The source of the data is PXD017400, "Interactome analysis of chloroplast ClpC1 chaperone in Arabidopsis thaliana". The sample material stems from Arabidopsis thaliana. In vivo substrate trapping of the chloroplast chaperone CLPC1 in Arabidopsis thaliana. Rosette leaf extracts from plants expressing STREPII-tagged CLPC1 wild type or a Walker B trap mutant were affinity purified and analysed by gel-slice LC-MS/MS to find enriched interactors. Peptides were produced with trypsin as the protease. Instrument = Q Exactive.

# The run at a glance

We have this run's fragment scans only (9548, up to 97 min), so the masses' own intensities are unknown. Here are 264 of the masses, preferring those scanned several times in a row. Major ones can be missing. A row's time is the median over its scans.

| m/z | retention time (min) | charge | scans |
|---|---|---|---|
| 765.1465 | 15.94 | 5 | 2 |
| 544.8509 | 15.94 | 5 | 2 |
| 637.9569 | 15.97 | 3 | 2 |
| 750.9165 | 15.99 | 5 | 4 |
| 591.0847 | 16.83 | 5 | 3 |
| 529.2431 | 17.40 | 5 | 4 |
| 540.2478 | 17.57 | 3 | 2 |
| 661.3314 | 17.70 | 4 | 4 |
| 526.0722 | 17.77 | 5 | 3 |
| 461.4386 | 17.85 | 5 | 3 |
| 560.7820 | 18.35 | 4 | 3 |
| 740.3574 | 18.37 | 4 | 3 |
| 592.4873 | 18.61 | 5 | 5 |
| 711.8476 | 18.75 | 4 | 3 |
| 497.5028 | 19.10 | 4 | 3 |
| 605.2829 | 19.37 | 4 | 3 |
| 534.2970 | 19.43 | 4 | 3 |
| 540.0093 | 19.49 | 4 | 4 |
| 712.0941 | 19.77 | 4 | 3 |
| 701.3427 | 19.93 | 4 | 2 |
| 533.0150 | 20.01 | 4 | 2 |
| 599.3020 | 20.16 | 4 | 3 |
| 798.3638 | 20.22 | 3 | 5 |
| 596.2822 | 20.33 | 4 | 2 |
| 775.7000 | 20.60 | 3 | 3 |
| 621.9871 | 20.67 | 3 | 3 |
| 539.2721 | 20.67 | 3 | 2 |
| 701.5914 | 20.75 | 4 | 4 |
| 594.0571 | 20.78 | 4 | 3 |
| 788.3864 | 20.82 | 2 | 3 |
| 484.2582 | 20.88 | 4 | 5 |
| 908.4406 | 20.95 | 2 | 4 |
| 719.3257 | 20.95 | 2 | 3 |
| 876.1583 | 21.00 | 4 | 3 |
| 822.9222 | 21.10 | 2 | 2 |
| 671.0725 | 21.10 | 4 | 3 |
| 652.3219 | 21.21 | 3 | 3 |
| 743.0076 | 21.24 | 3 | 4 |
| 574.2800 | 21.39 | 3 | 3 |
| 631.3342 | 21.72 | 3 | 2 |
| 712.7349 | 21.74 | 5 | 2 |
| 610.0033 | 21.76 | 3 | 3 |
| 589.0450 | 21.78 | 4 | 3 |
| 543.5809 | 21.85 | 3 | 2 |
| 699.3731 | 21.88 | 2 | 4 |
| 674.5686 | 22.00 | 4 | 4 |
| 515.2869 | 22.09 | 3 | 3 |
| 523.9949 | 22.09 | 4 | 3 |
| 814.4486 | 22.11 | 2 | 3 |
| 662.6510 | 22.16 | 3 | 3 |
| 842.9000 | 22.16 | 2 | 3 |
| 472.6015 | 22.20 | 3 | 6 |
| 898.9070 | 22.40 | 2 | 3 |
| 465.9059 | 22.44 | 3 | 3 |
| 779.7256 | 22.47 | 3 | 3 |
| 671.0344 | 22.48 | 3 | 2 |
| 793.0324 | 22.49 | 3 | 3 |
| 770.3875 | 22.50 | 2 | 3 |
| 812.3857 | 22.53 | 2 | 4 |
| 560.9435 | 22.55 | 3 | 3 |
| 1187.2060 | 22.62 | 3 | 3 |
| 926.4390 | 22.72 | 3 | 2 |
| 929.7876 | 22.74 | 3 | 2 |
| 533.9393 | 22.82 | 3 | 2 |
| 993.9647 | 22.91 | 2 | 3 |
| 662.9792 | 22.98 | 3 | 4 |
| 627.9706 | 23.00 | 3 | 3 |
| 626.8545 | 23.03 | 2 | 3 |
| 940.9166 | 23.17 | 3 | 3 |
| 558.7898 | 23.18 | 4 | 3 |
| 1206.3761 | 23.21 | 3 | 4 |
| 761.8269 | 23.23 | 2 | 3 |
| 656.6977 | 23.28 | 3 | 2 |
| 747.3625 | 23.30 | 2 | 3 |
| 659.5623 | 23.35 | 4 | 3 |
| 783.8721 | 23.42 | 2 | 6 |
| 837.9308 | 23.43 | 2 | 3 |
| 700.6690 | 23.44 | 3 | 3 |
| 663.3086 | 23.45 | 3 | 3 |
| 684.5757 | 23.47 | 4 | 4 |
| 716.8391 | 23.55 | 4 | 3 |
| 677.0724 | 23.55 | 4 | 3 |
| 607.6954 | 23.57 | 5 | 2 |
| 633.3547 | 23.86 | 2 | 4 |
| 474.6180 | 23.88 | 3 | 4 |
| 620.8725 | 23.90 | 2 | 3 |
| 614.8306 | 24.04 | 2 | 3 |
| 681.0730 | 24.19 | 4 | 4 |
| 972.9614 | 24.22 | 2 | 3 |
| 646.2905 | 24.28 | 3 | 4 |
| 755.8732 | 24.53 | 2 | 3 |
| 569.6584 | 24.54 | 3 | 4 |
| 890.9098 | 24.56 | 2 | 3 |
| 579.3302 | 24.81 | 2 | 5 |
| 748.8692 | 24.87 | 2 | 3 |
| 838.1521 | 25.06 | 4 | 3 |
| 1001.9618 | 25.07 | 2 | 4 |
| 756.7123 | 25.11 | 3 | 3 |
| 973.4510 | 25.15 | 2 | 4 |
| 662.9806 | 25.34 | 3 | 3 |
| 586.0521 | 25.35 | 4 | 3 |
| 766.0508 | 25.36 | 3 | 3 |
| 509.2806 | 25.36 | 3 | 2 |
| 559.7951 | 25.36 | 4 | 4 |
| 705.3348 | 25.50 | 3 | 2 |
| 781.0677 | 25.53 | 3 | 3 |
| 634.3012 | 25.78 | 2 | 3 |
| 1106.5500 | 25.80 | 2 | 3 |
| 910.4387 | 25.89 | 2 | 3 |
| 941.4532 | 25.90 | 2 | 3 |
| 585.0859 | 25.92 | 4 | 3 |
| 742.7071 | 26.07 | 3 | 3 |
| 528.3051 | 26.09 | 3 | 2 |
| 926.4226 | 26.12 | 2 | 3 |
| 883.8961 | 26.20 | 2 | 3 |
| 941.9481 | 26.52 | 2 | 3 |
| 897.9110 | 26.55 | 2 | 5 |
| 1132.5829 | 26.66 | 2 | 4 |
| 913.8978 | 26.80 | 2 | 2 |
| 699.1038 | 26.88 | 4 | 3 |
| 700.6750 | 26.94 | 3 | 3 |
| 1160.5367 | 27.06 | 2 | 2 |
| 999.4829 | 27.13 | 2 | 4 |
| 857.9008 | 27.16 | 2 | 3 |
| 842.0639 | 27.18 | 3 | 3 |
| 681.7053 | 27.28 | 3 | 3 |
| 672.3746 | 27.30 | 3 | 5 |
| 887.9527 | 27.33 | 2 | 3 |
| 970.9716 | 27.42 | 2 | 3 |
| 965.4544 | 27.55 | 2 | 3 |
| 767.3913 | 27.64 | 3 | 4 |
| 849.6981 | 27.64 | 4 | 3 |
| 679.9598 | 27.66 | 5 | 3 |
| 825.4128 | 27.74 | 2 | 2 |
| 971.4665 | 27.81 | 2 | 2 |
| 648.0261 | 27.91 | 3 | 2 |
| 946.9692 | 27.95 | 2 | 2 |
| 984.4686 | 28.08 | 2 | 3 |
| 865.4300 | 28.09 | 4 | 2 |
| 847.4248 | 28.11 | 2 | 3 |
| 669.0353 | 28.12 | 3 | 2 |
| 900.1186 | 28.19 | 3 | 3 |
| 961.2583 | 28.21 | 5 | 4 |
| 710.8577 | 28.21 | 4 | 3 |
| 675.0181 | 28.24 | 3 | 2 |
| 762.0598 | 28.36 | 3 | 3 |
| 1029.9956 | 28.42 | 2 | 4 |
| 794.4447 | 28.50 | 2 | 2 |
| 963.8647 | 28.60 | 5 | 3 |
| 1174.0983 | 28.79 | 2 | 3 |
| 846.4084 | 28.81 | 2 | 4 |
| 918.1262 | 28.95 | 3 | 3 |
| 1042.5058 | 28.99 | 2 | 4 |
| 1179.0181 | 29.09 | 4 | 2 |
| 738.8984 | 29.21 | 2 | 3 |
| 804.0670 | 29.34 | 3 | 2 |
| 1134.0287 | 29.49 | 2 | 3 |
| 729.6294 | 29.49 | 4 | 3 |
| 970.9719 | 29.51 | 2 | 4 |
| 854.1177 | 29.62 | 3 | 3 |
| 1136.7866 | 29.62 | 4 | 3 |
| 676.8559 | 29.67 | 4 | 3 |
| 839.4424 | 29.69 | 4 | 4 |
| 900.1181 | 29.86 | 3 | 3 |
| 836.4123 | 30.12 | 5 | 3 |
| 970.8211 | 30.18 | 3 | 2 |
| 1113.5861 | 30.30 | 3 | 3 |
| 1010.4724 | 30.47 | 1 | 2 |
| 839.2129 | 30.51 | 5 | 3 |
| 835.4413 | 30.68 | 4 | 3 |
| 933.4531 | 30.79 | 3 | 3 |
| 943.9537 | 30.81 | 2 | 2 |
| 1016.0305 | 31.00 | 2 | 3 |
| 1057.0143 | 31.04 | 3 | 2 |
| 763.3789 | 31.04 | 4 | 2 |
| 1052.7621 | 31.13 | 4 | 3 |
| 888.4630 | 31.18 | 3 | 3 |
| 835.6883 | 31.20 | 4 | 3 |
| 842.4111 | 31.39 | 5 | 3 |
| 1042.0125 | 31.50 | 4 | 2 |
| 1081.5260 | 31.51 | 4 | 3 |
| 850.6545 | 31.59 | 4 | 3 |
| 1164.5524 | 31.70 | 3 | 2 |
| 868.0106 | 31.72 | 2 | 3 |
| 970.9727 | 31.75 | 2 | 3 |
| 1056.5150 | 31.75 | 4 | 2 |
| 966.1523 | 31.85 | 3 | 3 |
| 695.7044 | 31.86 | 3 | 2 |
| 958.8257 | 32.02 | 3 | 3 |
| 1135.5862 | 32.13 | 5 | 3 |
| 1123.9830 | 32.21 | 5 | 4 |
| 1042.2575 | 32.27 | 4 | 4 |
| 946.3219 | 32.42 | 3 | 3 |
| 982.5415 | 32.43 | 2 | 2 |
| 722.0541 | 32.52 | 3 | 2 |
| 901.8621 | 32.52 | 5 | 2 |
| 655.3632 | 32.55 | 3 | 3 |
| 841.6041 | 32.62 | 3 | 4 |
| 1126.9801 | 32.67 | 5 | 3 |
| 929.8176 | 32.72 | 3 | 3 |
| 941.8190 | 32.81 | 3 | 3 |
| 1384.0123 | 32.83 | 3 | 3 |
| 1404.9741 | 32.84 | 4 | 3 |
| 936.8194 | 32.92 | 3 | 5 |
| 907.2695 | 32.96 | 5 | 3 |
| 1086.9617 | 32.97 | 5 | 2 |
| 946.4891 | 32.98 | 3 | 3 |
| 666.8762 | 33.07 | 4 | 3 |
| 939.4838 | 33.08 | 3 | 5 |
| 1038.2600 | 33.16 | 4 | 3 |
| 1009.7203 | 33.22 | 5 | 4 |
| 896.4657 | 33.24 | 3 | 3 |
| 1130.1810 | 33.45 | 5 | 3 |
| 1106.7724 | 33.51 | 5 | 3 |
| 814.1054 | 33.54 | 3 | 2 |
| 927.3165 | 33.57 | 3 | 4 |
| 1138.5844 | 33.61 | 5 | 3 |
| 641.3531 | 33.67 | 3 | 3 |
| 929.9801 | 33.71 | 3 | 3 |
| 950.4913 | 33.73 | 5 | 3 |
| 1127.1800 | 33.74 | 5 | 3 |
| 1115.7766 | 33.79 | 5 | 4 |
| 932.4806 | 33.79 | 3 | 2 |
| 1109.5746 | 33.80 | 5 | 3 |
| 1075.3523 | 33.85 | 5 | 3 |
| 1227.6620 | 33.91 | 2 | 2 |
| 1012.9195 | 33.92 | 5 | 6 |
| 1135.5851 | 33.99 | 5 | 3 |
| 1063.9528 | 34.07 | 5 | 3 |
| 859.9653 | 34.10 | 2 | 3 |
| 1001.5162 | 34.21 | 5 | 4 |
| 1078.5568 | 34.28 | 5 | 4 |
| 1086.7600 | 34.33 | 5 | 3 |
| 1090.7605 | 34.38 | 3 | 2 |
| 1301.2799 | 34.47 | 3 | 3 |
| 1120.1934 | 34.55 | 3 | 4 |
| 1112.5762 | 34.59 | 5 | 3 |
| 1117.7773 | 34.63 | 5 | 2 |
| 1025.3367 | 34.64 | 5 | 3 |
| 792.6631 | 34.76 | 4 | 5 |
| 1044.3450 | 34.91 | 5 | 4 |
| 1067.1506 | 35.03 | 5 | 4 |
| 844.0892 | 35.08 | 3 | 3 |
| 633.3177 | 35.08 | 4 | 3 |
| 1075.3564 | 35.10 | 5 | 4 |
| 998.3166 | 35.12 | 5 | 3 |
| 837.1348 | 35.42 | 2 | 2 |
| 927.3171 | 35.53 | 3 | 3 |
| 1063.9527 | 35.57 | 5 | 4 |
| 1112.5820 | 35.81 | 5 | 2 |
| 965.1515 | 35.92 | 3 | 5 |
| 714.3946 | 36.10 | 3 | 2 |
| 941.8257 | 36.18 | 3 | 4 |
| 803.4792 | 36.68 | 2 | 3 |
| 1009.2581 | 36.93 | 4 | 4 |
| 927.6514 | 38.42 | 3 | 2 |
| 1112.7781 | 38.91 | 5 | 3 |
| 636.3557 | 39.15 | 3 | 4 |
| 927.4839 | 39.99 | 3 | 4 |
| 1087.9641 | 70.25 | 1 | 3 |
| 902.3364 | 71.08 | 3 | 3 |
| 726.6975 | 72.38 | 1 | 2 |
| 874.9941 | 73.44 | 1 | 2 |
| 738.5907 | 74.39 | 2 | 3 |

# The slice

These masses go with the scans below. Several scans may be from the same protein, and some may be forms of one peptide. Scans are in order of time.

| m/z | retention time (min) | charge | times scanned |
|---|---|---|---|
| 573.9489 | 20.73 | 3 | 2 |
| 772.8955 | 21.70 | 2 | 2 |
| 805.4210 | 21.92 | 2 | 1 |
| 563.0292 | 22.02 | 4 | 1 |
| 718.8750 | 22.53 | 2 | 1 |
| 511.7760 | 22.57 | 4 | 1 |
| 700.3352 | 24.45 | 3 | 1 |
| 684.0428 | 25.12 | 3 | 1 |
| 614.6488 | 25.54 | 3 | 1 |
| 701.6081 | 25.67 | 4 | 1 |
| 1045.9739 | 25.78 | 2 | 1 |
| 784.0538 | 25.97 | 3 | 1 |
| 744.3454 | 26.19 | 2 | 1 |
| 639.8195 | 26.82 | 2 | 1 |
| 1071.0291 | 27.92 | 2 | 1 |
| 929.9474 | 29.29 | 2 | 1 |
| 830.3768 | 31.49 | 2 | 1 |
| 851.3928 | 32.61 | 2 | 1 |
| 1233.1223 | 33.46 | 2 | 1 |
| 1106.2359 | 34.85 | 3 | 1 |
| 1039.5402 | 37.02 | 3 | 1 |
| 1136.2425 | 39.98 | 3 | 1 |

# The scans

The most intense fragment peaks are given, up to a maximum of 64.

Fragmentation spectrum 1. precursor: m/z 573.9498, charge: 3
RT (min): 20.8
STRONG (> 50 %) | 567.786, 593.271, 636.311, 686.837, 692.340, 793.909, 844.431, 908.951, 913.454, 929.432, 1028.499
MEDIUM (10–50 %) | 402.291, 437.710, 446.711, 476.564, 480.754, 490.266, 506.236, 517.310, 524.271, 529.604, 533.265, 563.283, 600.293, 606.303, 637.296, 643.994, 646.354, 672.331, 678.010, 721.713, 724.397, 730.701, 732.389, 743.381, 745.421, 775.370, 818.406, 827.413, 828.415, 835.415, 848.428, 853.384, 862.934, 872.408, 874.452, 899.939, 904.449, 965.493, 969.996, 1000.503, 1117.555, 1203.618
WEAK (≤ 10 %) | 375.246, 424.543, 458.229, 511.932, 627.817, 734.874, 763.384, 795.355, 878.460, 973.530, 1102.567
Candidate peptides: {"AVTREDAEGVVSAEMR": "99%"}
Peak assignments: 506.236 (y4) | 593.271 (y5) | 692.340 (y6) | 848.428 (y8) | 775.370 (y14(2+)) | 672.331 (b6) | 872.408 (b8) | 929.432 (b9) | 1028.499 (b10) | 1000.503 (a10)
Likely also present: IQLITAQGHQTEVEVEDVRK (4+, m/z 574.06): 517.310 (y4) | 646.354 (y5) | 745.421 (y6) | 973.530 (y8) | 1102.567 (y9) | 1203.618 (y10)

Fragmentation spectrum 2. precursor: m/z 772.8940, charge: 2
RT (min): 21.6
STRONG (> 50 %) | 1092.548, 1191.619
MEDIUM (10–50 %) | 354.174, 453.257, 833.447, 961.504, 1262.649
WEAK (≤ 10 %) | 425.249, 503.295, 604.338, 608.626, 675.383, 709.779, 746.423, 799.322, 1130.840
Candidate peptides: {"GGPAAVMQSAATTNIR": "99%"}
Peak assignments: 503.295 (y4) | 604.338 (y5) | 675.383 (y6) | 746.423 (y7) | 833.447 (y8) | 961.504 (y9) | 1092.548 (y10) | 1191.619 (y11) | 1262.649 (y12) | 354.174 (b5)

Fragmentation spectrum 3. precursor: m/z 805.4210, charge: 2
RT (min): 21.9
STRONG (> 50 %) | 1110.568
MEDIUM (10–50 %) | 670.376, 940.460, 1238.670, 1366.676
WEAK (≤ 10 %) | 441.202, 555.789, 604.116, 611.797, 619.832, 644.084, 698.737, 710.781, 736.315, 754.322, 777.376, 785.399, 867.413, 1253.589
Candidate peptides: {"[Formyl]-TIEKPVEDPSELPK": "35%"}
Peak assignments: 670.376 (y6) | 785.399 (y7) | 1110.568 (y10) | 555.789 (y10(2+)) | 1238.670 (y11) | 619.832 (y11(2+)) | 940.460 (b8) | 1253.589 (b11) | 1366.676 (b12)

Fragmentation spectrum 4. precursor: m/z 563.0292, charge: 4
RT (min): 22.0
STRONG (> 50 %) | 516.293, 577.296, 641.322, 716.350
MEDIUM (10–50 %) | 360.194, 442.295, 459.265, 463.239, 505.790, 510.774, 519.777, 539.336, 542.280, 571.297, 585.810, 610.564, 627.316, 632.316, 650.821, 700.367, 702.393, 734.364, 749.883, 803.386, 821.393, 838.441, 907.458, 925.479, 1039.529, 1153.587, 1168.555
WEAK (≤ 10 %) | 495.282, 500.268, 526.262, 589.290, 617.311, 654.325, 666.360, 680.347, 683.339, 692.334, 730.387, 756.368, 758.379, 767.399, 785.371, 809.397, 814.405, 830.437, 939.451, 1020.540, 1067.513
Candidate peptides: {"LTGKHETASIDQFSW[Dioxidation]GVANR": "90%"}
Peak assignments: 360.194 (y3) | 459.265 (y4) | 516.293 (y5) | 734.364 (y6) | 821.393 (y7) | 666.360 (b6) | 767.399 (b7) | 838.441 (b8) | 925.479 (b9) | 463.239 (b9(2+)) | 519.777 (b10(2+)) | 1153.587 (b11) | 577.296 (b11(2+)) | 641.322 (b12(2+)) | 758.379 (b14(2+)) | 654.325 (b18(3+)) | 692.334 (b19(3+)) | 803.386 (y7-H2O) | 907.458 (b9-H2O) | 1020.540 (b10-H2O) | 510.774 (b10-H2O(2+)) | 632.316 (b12-H2O(2+))

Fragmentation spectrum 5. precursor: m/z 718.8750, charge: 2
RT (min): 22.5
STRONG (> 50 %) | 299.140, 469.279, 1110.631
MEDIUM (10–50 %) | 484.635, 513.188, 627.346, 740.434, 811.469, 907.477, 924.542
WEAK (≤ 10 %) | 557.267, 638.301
Candidate peptides: {"YYGEIAIGTPPQK": "99%"}
Peak assignments: 469.279 (y4) | 627.346 (y6) | 740.434 (y7) | 811.469 (y8) | 924.542 (y9) | 1110.631 (y11) | 299.140 (a2)

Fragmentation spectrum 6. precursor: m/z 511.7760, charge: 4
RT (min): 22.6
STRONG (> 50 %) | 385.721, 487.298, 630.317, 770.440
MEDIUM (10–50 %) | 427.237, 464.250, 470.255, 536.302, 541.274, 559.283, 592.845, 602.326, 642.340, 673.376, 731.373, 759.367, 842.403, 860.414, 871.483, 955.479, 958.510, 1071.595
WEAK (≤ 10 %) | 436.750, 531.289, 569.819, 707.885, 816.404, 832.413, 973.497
Candidate peptides: {"IRDSSAETLLSTPWPSRK": "99%"}
Peak assignments: 487.298 (y4) | 673.376 (y5) | 770.440 (y6) | 385.721 (y6(2+)) | 871.483 (y7) | 958.510 (y8) | 1071.595 (y9) | 536.302 (y9(2+)) | 592.845 (y10(2+)) | 707.885 (y12(2+)) | 559.283 (b5) | 630.317 (b6) | 759.367 (b7) | 860.414 (b8) | 973.497 (b9) | 427.237 (y7-H2O(2+)) | 541.274 (b5-H2O) | 842.403 (b8-H2O) | 955.479 (b9-H2O) | 531.289 (a5) | 602.326 (a6) | 731.373 (a7) | 832.413 (a8)

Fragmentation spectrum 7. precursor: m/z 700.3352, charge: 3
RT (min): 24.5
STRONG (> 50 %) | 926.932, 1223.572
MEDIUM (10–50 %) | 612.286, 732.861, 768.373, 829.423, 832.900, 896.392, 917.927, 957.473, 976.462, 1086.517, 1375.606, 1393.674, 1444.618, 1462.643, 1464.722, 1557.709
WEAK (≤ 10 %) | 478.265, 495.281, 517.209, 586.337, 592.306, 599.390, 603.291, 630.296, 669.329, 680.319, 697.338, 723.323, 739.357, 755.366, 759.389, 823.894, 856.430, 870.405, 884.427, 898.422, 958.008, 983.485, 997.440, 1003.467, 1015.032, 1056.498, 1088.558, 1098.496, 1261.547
Candidate peptides: {"FVGMEAAGIHETTYNSIMK": "99%"}
Peak assignments: 478.265 (y4) | 592.306 (y5) | 755.366 (y6) | 856.430 (y7) | 957.473 (y8) | 1086.517 (y9) | 1223.572 (y10) | 612.286 (y10(2+)) | 1393.674 (y12) | 697.338 (y12(2+)) | 1464.722 (y13) | 732.861 (y13(2+)) | 768.373 (y14(2+)) | 832.900 (y15(2+)) | 898.422 (y16(2+)) | 926.932 (y17(2+)) | 976.462 (y18(2+)) | 603.291 (y10-H2O(2+)) | 759.389 (y14-H2O(2+)) | 823.894 (y15-H2O(2+)) | 917.927 (y17-H2O(2+))

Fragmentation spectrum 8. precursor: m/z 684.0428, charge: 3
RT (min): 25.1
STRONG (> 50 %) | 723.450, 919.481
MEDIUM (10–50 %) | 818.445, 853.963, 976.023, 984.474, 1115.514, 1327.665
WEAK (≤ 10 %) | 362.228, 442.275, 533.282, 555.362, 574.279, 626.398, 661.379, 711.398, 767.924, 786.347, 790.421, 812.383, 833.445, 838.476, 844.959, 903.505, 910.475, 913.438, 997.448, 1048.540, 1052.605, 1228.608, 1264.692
Candidate peptides: {"RALISSFGSEVIEKFPNR": "90%"}
Peak assignments: 533.282 (y4) | 661.379 (y5) | 790.421 (y6) | 903.505 (y7) | 1048.540 (b10)

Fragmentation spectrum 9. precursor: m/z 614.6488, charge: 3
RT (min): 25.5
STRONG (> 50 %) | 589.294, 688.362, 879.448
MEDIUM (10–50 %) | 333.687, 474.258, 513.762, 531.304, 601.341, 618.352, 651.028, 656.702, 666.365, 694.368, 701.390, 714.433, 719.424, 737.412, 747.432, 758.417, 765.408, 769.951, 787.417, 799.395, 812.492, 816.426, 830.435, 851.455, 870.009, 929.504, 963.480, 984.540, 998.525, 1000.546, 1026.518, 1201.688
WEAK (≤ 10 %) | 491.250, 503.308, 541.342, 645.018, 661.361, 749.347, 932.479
Candidate peptides: {"IRNFYANFQVDEIGR": "99%"}
Peak assignments: 589.294 (y5) | 688.362 (y6) | 816.426 (y7) | 531.304 (b4) | 694.368 (b5) | 765.408 (b6) | 879.448 (b7) | 1026.518 (b8) | 513.762 (b8(2+)) | 799.395 (y7-NH3) | 503.308 (a4) | 737.412 (a6) | 851.455 (a7) | 998.525 (a8)

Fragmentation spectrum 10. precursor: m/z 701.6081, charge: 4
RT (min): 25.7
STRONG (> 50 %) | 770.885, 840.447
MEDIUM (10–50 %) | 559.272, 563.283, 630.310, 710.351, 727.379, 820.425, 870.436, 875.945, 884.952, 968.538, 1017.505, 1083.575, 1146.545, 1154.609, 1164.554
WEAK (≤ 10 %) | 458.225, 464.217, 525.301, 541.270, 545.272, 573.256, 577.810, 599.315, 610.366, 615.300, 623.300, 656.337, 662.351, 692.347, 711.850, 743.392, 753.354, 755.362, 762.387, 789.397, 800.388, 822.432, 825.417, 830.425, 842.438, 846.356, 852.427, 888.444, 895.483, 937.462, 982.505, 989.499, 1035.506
Candidate peptides: {"EPVKYGDVFEVSGELADKPIAPEDAK": "90%"}
Peak assignments: 559.272 (y5) | 630.310 (y6) | 743.392 (y7) | 840.447 (y8) | 968.538 (y9) | 1083.575 (y10) | 1154.609 (y11) | 577.810 (y11(2+)) | 727.379 (y14(2+)) | 770.885 (y15(2+)) | 820.425 (y16(2+)) | 884.952 (y17(2+)) | 888.444 (b8) | 1035.506 (b9) | 1164.554 (b10) | 825.417 (b15(2+)) | 541.270 (y5-H2O) | 822.432 (y8-H2O) | 762.387 (y15-NH3(2+)) | 875.945 (y17-H2O(2+)) | 599.315 (b5-H2O) | 656.337 (b6-H2O) | 870.436 (b8-H2O) | 1017.505 (b9-H2O) | 1146.545 (b10-H2O) | 623.300 (b11-H2O(2+)) | 852.427 (b16-NH3(2+)) | 464.217 (internal KYGD)

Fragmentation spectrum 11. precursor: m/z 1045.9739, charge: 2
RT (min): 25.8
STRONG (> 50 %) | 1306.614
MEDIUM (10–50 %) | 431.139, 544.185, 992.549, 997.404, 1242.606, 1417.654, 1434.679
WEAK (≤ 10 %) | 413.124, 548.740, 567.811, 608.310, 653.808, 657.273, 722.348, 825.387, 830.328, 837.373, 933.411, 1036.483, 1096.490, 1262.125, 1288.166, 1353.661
Candidate peptides: {"[Acetyl]-AEADDIQPIVC[Carbamidomethyl]DNGTGM[Oxidation]VK": "90%"}
Peak assignments: 608.310 (y6) | 722.348 (y7) | 837.373 (y8) | 997.404 (y9) | 1096.490 (y10) | 548.740 (y10(2+)) | 1306.614 (y12) | 653.808 (y12(2+)) | 1434.679 (y13) | 544.185 (b5) | 657.273 (b6) | 933.411 (y9-CH4SO) | 1242.606 (y12-CH4SO) | 1417.654 (y13-NH3) | 431.139 (internal EADD)

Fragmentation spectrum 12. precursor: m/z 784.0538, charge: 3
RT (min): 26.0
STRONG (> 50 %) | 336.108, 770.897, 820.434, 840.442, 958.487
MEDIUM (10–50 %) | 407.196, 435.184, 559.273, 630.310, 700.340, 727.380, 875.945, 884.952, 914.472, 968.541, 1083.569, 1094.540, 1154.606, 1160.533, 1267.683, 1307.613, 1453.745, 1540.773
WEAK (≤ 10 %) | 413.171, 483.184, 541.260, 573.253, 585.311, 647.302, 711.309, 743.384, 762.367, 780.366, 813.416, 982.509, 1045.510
Relative to scan 10, the neutral mass is about 453.26 Da lighter. Recurring here: scan 10's y8, y9, y10, y11, y14(2+), y15(2+), y16(2+) and y17(2+). Shifted by that mass: scan 10's b8 to 435.184 (b4 here).
Candidate peptides: {"YGDVFEVSGELADKPIAPEDAK": "99%"}
Peak assignments: 559.273 (y5) | 630.310 (y6) | 840.442 (y8) | 968.541 (y9) | 1083.569 (y10) | 1154.606 (y11) | 1267.683 (y12) | 1453.745 (y14) | 727.380 (y14(2+)) | 1540.773 (y15) | 770.897 (y15(2+)) | 820.434 (y16(2+)) | 884.952 (y17(2+)) | 958.487 (y18(2+)) | 435.184 (b4) | 541.260 (y5-H2O) | 875.945 (y17-H2O(2+)) | 407.196 (a4)

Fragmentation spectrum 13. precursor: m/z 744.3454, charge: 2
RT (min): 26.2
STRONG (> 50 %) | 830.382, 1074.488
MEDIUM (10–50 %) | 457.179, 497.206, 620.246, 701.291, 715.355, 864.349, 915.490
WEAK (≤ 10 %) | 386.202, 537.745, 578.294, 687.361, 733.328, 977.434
Candidate peptides: {"EGNLPLYGFHDPE": "90%"}
Peak assignments: 497.206 (y4) | 701.291 (y6) | 864.349 (y7) | 977.434 (y8) | 1074.488 (y9) | 537.745 (y9(2+)) | 457.179 (internal GFHD) | 578.294 (internal PLYGF) | 715.355 (internal PLYGFH)

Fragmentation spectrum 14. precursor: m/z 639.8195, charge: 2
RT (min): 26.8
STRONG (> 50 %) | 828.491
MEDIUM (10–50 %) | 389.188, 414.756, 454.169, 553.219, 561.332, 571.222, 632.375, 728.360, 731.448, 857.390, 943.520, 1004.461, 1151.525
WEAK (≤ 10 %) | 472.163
Candidate peptides: {"DGYDPVASVLSR": "90%"}
Peak assignments: 561.332 (y5) | 632.375 (y6) | 731.448 (y7) | 828.491 (y8) | 414.756 (y8(2+)) | 943.520 (y9)

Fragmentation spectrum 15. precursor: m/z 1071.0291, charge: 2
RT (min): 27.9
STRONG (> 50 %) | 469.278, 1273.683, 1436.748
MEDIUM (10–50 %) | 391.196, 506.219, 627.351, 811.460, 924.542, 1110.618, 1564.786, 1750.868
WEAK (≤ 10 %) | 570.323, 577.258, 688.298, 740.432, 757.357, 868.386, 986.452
Against scan 5, this peptide measures about 704.31 Da heavier. The peaks in common include scan 5's y4, y6, y7, y8, y9 and y11.
Candidate peptides: {"NYLDAQYYGEIAIGTPPQK": "99%"}
Peak assignments: 469.278 (y4) | 570.323 (y5) | 627.351 (y6) | 740.432 (y7) | 811.460 (y8) | 924.542 (y9) | 1110.618 (y11) | 1273.683 (y12) | 1436.748 (y13) | 1564.786 (y14) | 1750.868 (y16) | 391.196 (b3) | 506.219 (b4) | 577.258 (b5) | 868.386 (b7) | 688.298 (b6-NH3)

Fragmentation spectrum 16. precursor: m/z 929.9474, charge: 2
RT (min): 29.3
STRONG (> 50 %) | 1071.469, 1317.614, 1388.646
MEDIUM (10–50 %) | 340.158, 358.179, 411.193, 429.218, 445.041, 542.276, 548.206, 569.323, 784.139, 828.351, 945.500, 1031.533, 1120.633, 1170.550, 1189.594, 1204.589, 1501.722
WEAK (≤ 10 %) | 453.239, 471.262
Candidate peptides: {"GGGSVIAFVKDPDGYTFE": "90%"}
Peak assignments: 828.351 (y7) | 1071.469 (y9) | 1170.550 (y10) | 1317.614 (y11) | 1388.646 (y12) | 1501.722 (y13) | 358.179 (b5) | 471.262 (b6) | 340.158 (b5-H2O) | 453.239 (b6-H2O)

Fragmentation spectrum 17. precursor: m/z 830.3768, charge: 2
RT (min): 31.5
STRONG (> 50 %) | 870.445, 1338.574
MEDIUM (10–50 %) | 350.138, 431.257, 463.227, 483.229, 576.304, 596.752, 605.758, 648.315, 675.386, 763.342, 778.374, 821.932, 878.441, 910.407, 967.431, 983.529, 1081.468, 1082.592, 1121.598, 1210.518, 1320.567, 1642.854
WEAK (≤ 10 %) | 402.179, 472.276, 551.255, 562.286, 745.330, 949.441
Candidate peptides: {"YHTVFDFGNEQVGF": "99%"}
Peak assignments: 402.179 (b3) | 648.315 (b5) | 763.342 (b6) | 910.407 (b7) | 967.431 (b8) | 1081.468 (b9) | 1210.518 (b10) | 605.758 (b10(2+)) | 1338.574 (b11) | 483.229 (b4-H2O) | 745.330 (b6-H2O) | 596.752 (b10-H2O(2+)) | 1320.567 (b11-H2O)

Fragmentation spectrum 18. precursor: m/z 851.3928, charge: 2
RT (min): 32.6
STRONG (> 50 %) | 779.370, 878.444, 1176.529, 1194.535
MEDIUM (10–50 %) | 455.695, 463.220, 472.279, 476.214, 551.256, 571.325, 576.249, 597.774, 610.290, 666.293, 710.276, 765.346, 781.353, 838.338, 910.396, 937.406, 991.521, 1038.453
Candidate peptides: {"TVFDFGNEQVGFAEAA": "90%"}
Peak assignments: 463.220 (b4) | 610.290 (b5) | 781.353 (b7) | 910.396 (b8) | 1038.453 (b9) | 1194.535 (b11) | 1176.529 (b11-H2O)

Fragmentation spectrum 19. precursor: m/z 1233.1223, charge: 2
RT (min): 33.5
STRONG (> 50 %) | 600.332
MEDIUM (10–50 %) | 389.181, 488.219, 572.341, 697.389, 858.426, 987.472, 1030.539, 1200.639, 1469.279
Candidate peptides: {"KVSGEVPWFGIEQEYTLLQQN": "90%"}
Peak assignments: 389.181 (y3) | 600.332 (b6) | 697.389 (b7) | 1030.539 (b9) | 1200.639 (b11) | 572.341 (a6)

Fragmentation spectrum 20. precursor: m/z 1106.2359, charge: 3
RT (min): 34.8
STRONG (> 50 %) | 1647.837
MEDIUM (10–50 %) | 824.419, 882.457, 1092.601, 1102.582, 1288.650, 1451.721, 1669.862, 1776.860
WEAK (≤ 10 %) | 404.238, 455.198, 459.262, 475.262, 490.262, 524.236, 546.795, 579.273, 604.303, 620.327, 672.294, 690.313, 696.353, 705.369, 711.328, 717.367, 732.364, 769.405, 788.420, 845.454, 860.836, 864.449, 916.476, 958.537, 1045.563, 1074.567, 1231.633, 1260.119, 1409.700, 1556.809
Candidate peptides: {"[Acetyl]-AKPEEVSVPIFTSLEPVYGEGSLLQEATQR": "98%"}
Peak assignments: 475.262 (y4) | 604.303 (y5) | 732.364 (y6) | 845.454 (y7) | 958.537 (y8) | 1045.563 (y9) | 1102.582 (y10) | 1231.633 (y11) | 1288.650 (y12) | 1451.721 (y13) | 1647.837 (y15) | 824.419 (y15(2+)) | 1776.860 (y16) | 696.353 (b6) | 882.457 (b8) | 490.262 (b9(2+)) | 1092.601 (b10) | 546.795 (b10(2+)) | 620.327 (b11(2+)) | 1669.862 (b15) | 717.367 (y13-H2O(2+)) | 579.273 (b5-H2O) | 864.449 (b8-H2O) | 1074.567 (b10-H2O) | 705.369 (b13-H2O(2+)) | 459.262 (internal PIFT)

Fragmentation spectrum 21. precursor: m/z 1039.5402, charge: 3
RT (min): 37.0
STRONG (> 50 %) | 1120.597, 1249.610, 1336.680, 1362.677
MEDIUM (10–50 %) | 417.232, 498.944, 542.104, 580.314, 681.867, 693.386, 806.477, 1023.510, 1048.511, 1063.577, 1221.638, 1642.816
Candidate peptides: {"DSILQSIHEPELISAFDTGGAELLYEIR": "90%"}
Peak assignments: 580.314 (y4) | 693.386 (y5) | 806.477 (y6) | 1063.577 (y9) | 1120.597 (y10) | 1221.638 (y11) | 1336.680 (y12) | 1023.510 (b9) | 1249.610 (b11) | 1362.677 (b12)

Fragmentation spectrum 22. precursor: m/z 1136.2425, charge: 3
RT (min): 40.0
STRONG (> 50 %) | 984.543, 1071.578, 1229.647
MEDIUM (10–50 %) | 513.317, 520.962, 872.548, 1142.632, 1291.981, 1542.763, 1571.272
Candidate peptides: {"QASFSDPFVLQLAESLEDSLSASPSSSLPLQR": "60%"}
Peak assignments: 513.317 (y4) | 984.543 (y9) | 1071.578 (y10) | 1142.632 (y11) | 1229.647 (y12)

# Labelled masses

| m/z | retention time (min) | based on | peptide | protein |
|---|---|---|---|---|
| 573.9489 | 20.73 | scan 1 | AVTREDAEGVVSAEMR | ECP31 |
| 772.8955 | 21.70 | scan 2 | GGPAAVMQSAATTNIR | ECP31 |
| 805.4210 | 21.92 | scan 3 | [Formyl]-TIEKPVEDPSELPK (only a guess) | GLN2, if the peptide is right |
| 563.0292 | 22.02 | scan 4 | LTGKHETASIDQFSW[Dioxidation]GVANR | GLN2 |
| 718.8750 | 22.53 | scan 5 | YYGEIAIGTPPQK | APA1 (or a close relative) |
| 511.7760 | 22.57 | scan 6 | IRDSSAETLLSTPWPSRK | ABCI7 |
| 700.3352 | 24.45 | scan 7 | FVGMEAAGIHETTYNSIMK | ACT2 (or a close relative) |
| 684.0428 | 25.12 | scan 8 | RALISSFGSEVIEKFPNR | ABCI7 |
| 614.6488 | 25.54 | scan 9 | IRNFYANFQVDEIGR | ATPA |
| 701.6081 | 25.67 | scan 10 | EPVKYGDVFEVSGELADKPIAPEDAK | ECP31 |
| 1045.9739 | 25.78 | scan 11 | [Acetyl]-AEADDIQPIVC[Carbamidomethyl]DNGTGM[Oxidation]VK | ACT2 |
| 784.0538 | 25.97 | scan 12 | YGDVFEVSGELADKPIAPEDAK | ECP31 |
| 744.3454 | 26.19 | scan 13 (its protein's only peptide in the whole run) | EGNLPLYGFHDPE | PGD2 (rests on one peptide) |
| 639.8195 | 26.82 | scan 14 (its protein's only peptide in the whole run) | DGYDPVASVLSR | BAM4 (rests on one peptide) |
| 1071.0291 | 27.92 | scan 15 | NYLDAQYYGEIAIGTPPQK | APA1 (or a close relative) |
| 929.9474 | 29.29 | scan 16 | GGGSVIAFVKDPDGYTFE | GLX1 |
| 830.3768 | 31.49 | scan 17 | YHTVFDFGNEQVGF | APA1 (or a close relative) |
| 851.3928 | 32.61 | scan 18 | TVFDFGNEQVGFAEAA | APA1 |
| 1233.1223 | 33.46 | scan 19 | KVSGEVPWFGIEQEYTLLQQN | GLN2 |
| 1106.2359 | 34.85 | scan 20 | [Acetyl]-AKPEEVSVPIFTSLEPVYGEGSLLQEATQR | GAL1 |
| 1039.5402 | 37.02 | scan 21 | DSILQSIHEPELISAFDTGGAELLYEIR | RAF1.2 |
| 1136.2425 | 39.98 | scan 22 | QASFSDPFVLQLAESLEDSLSASPSSSLPLQR (uncertain) | ABCI7, if the peptide is right |

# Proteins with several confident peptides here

- Scans 1, 2, 10 and 12: 4 peptides of Late embryogenesis abundant protein 32 (ECP31, Q9LJ95). These scans cover residues 11-36, 52-67 and 213-228 of its 256 residues.
- Scans 4 and 19: 2 peptides of Glutamine synthetase, chloroplastic/mitochondrial (GLN2, Q43127). These scans cover residues 176-196 and 350-369 of its 430 residues. Scan 3 may belong here too.
- Scans 5, 15, 17 and 18: 4 peptides of Aspartic proteinase A1 (APA1, O65390). These scans cover residues 76-94 and 489-506 of its 506 residues. 3 of the peptides could also come from a close relative.
- Scans 6 and 8: 2 peptides of Protein ABCI7, chloroplastic (ABCI7, Q9LQK7). These scans cover residues 70-87 and 444-461 of its 475 residues. Scan 22 may belong here too.
- Scans 7 and 11: 2 peptides of Actin-2 (ACT2, Q96292). These scans cover residues 2-20 and 268-286 of its 377 residues. 1 of the peptides could also come from a close relative.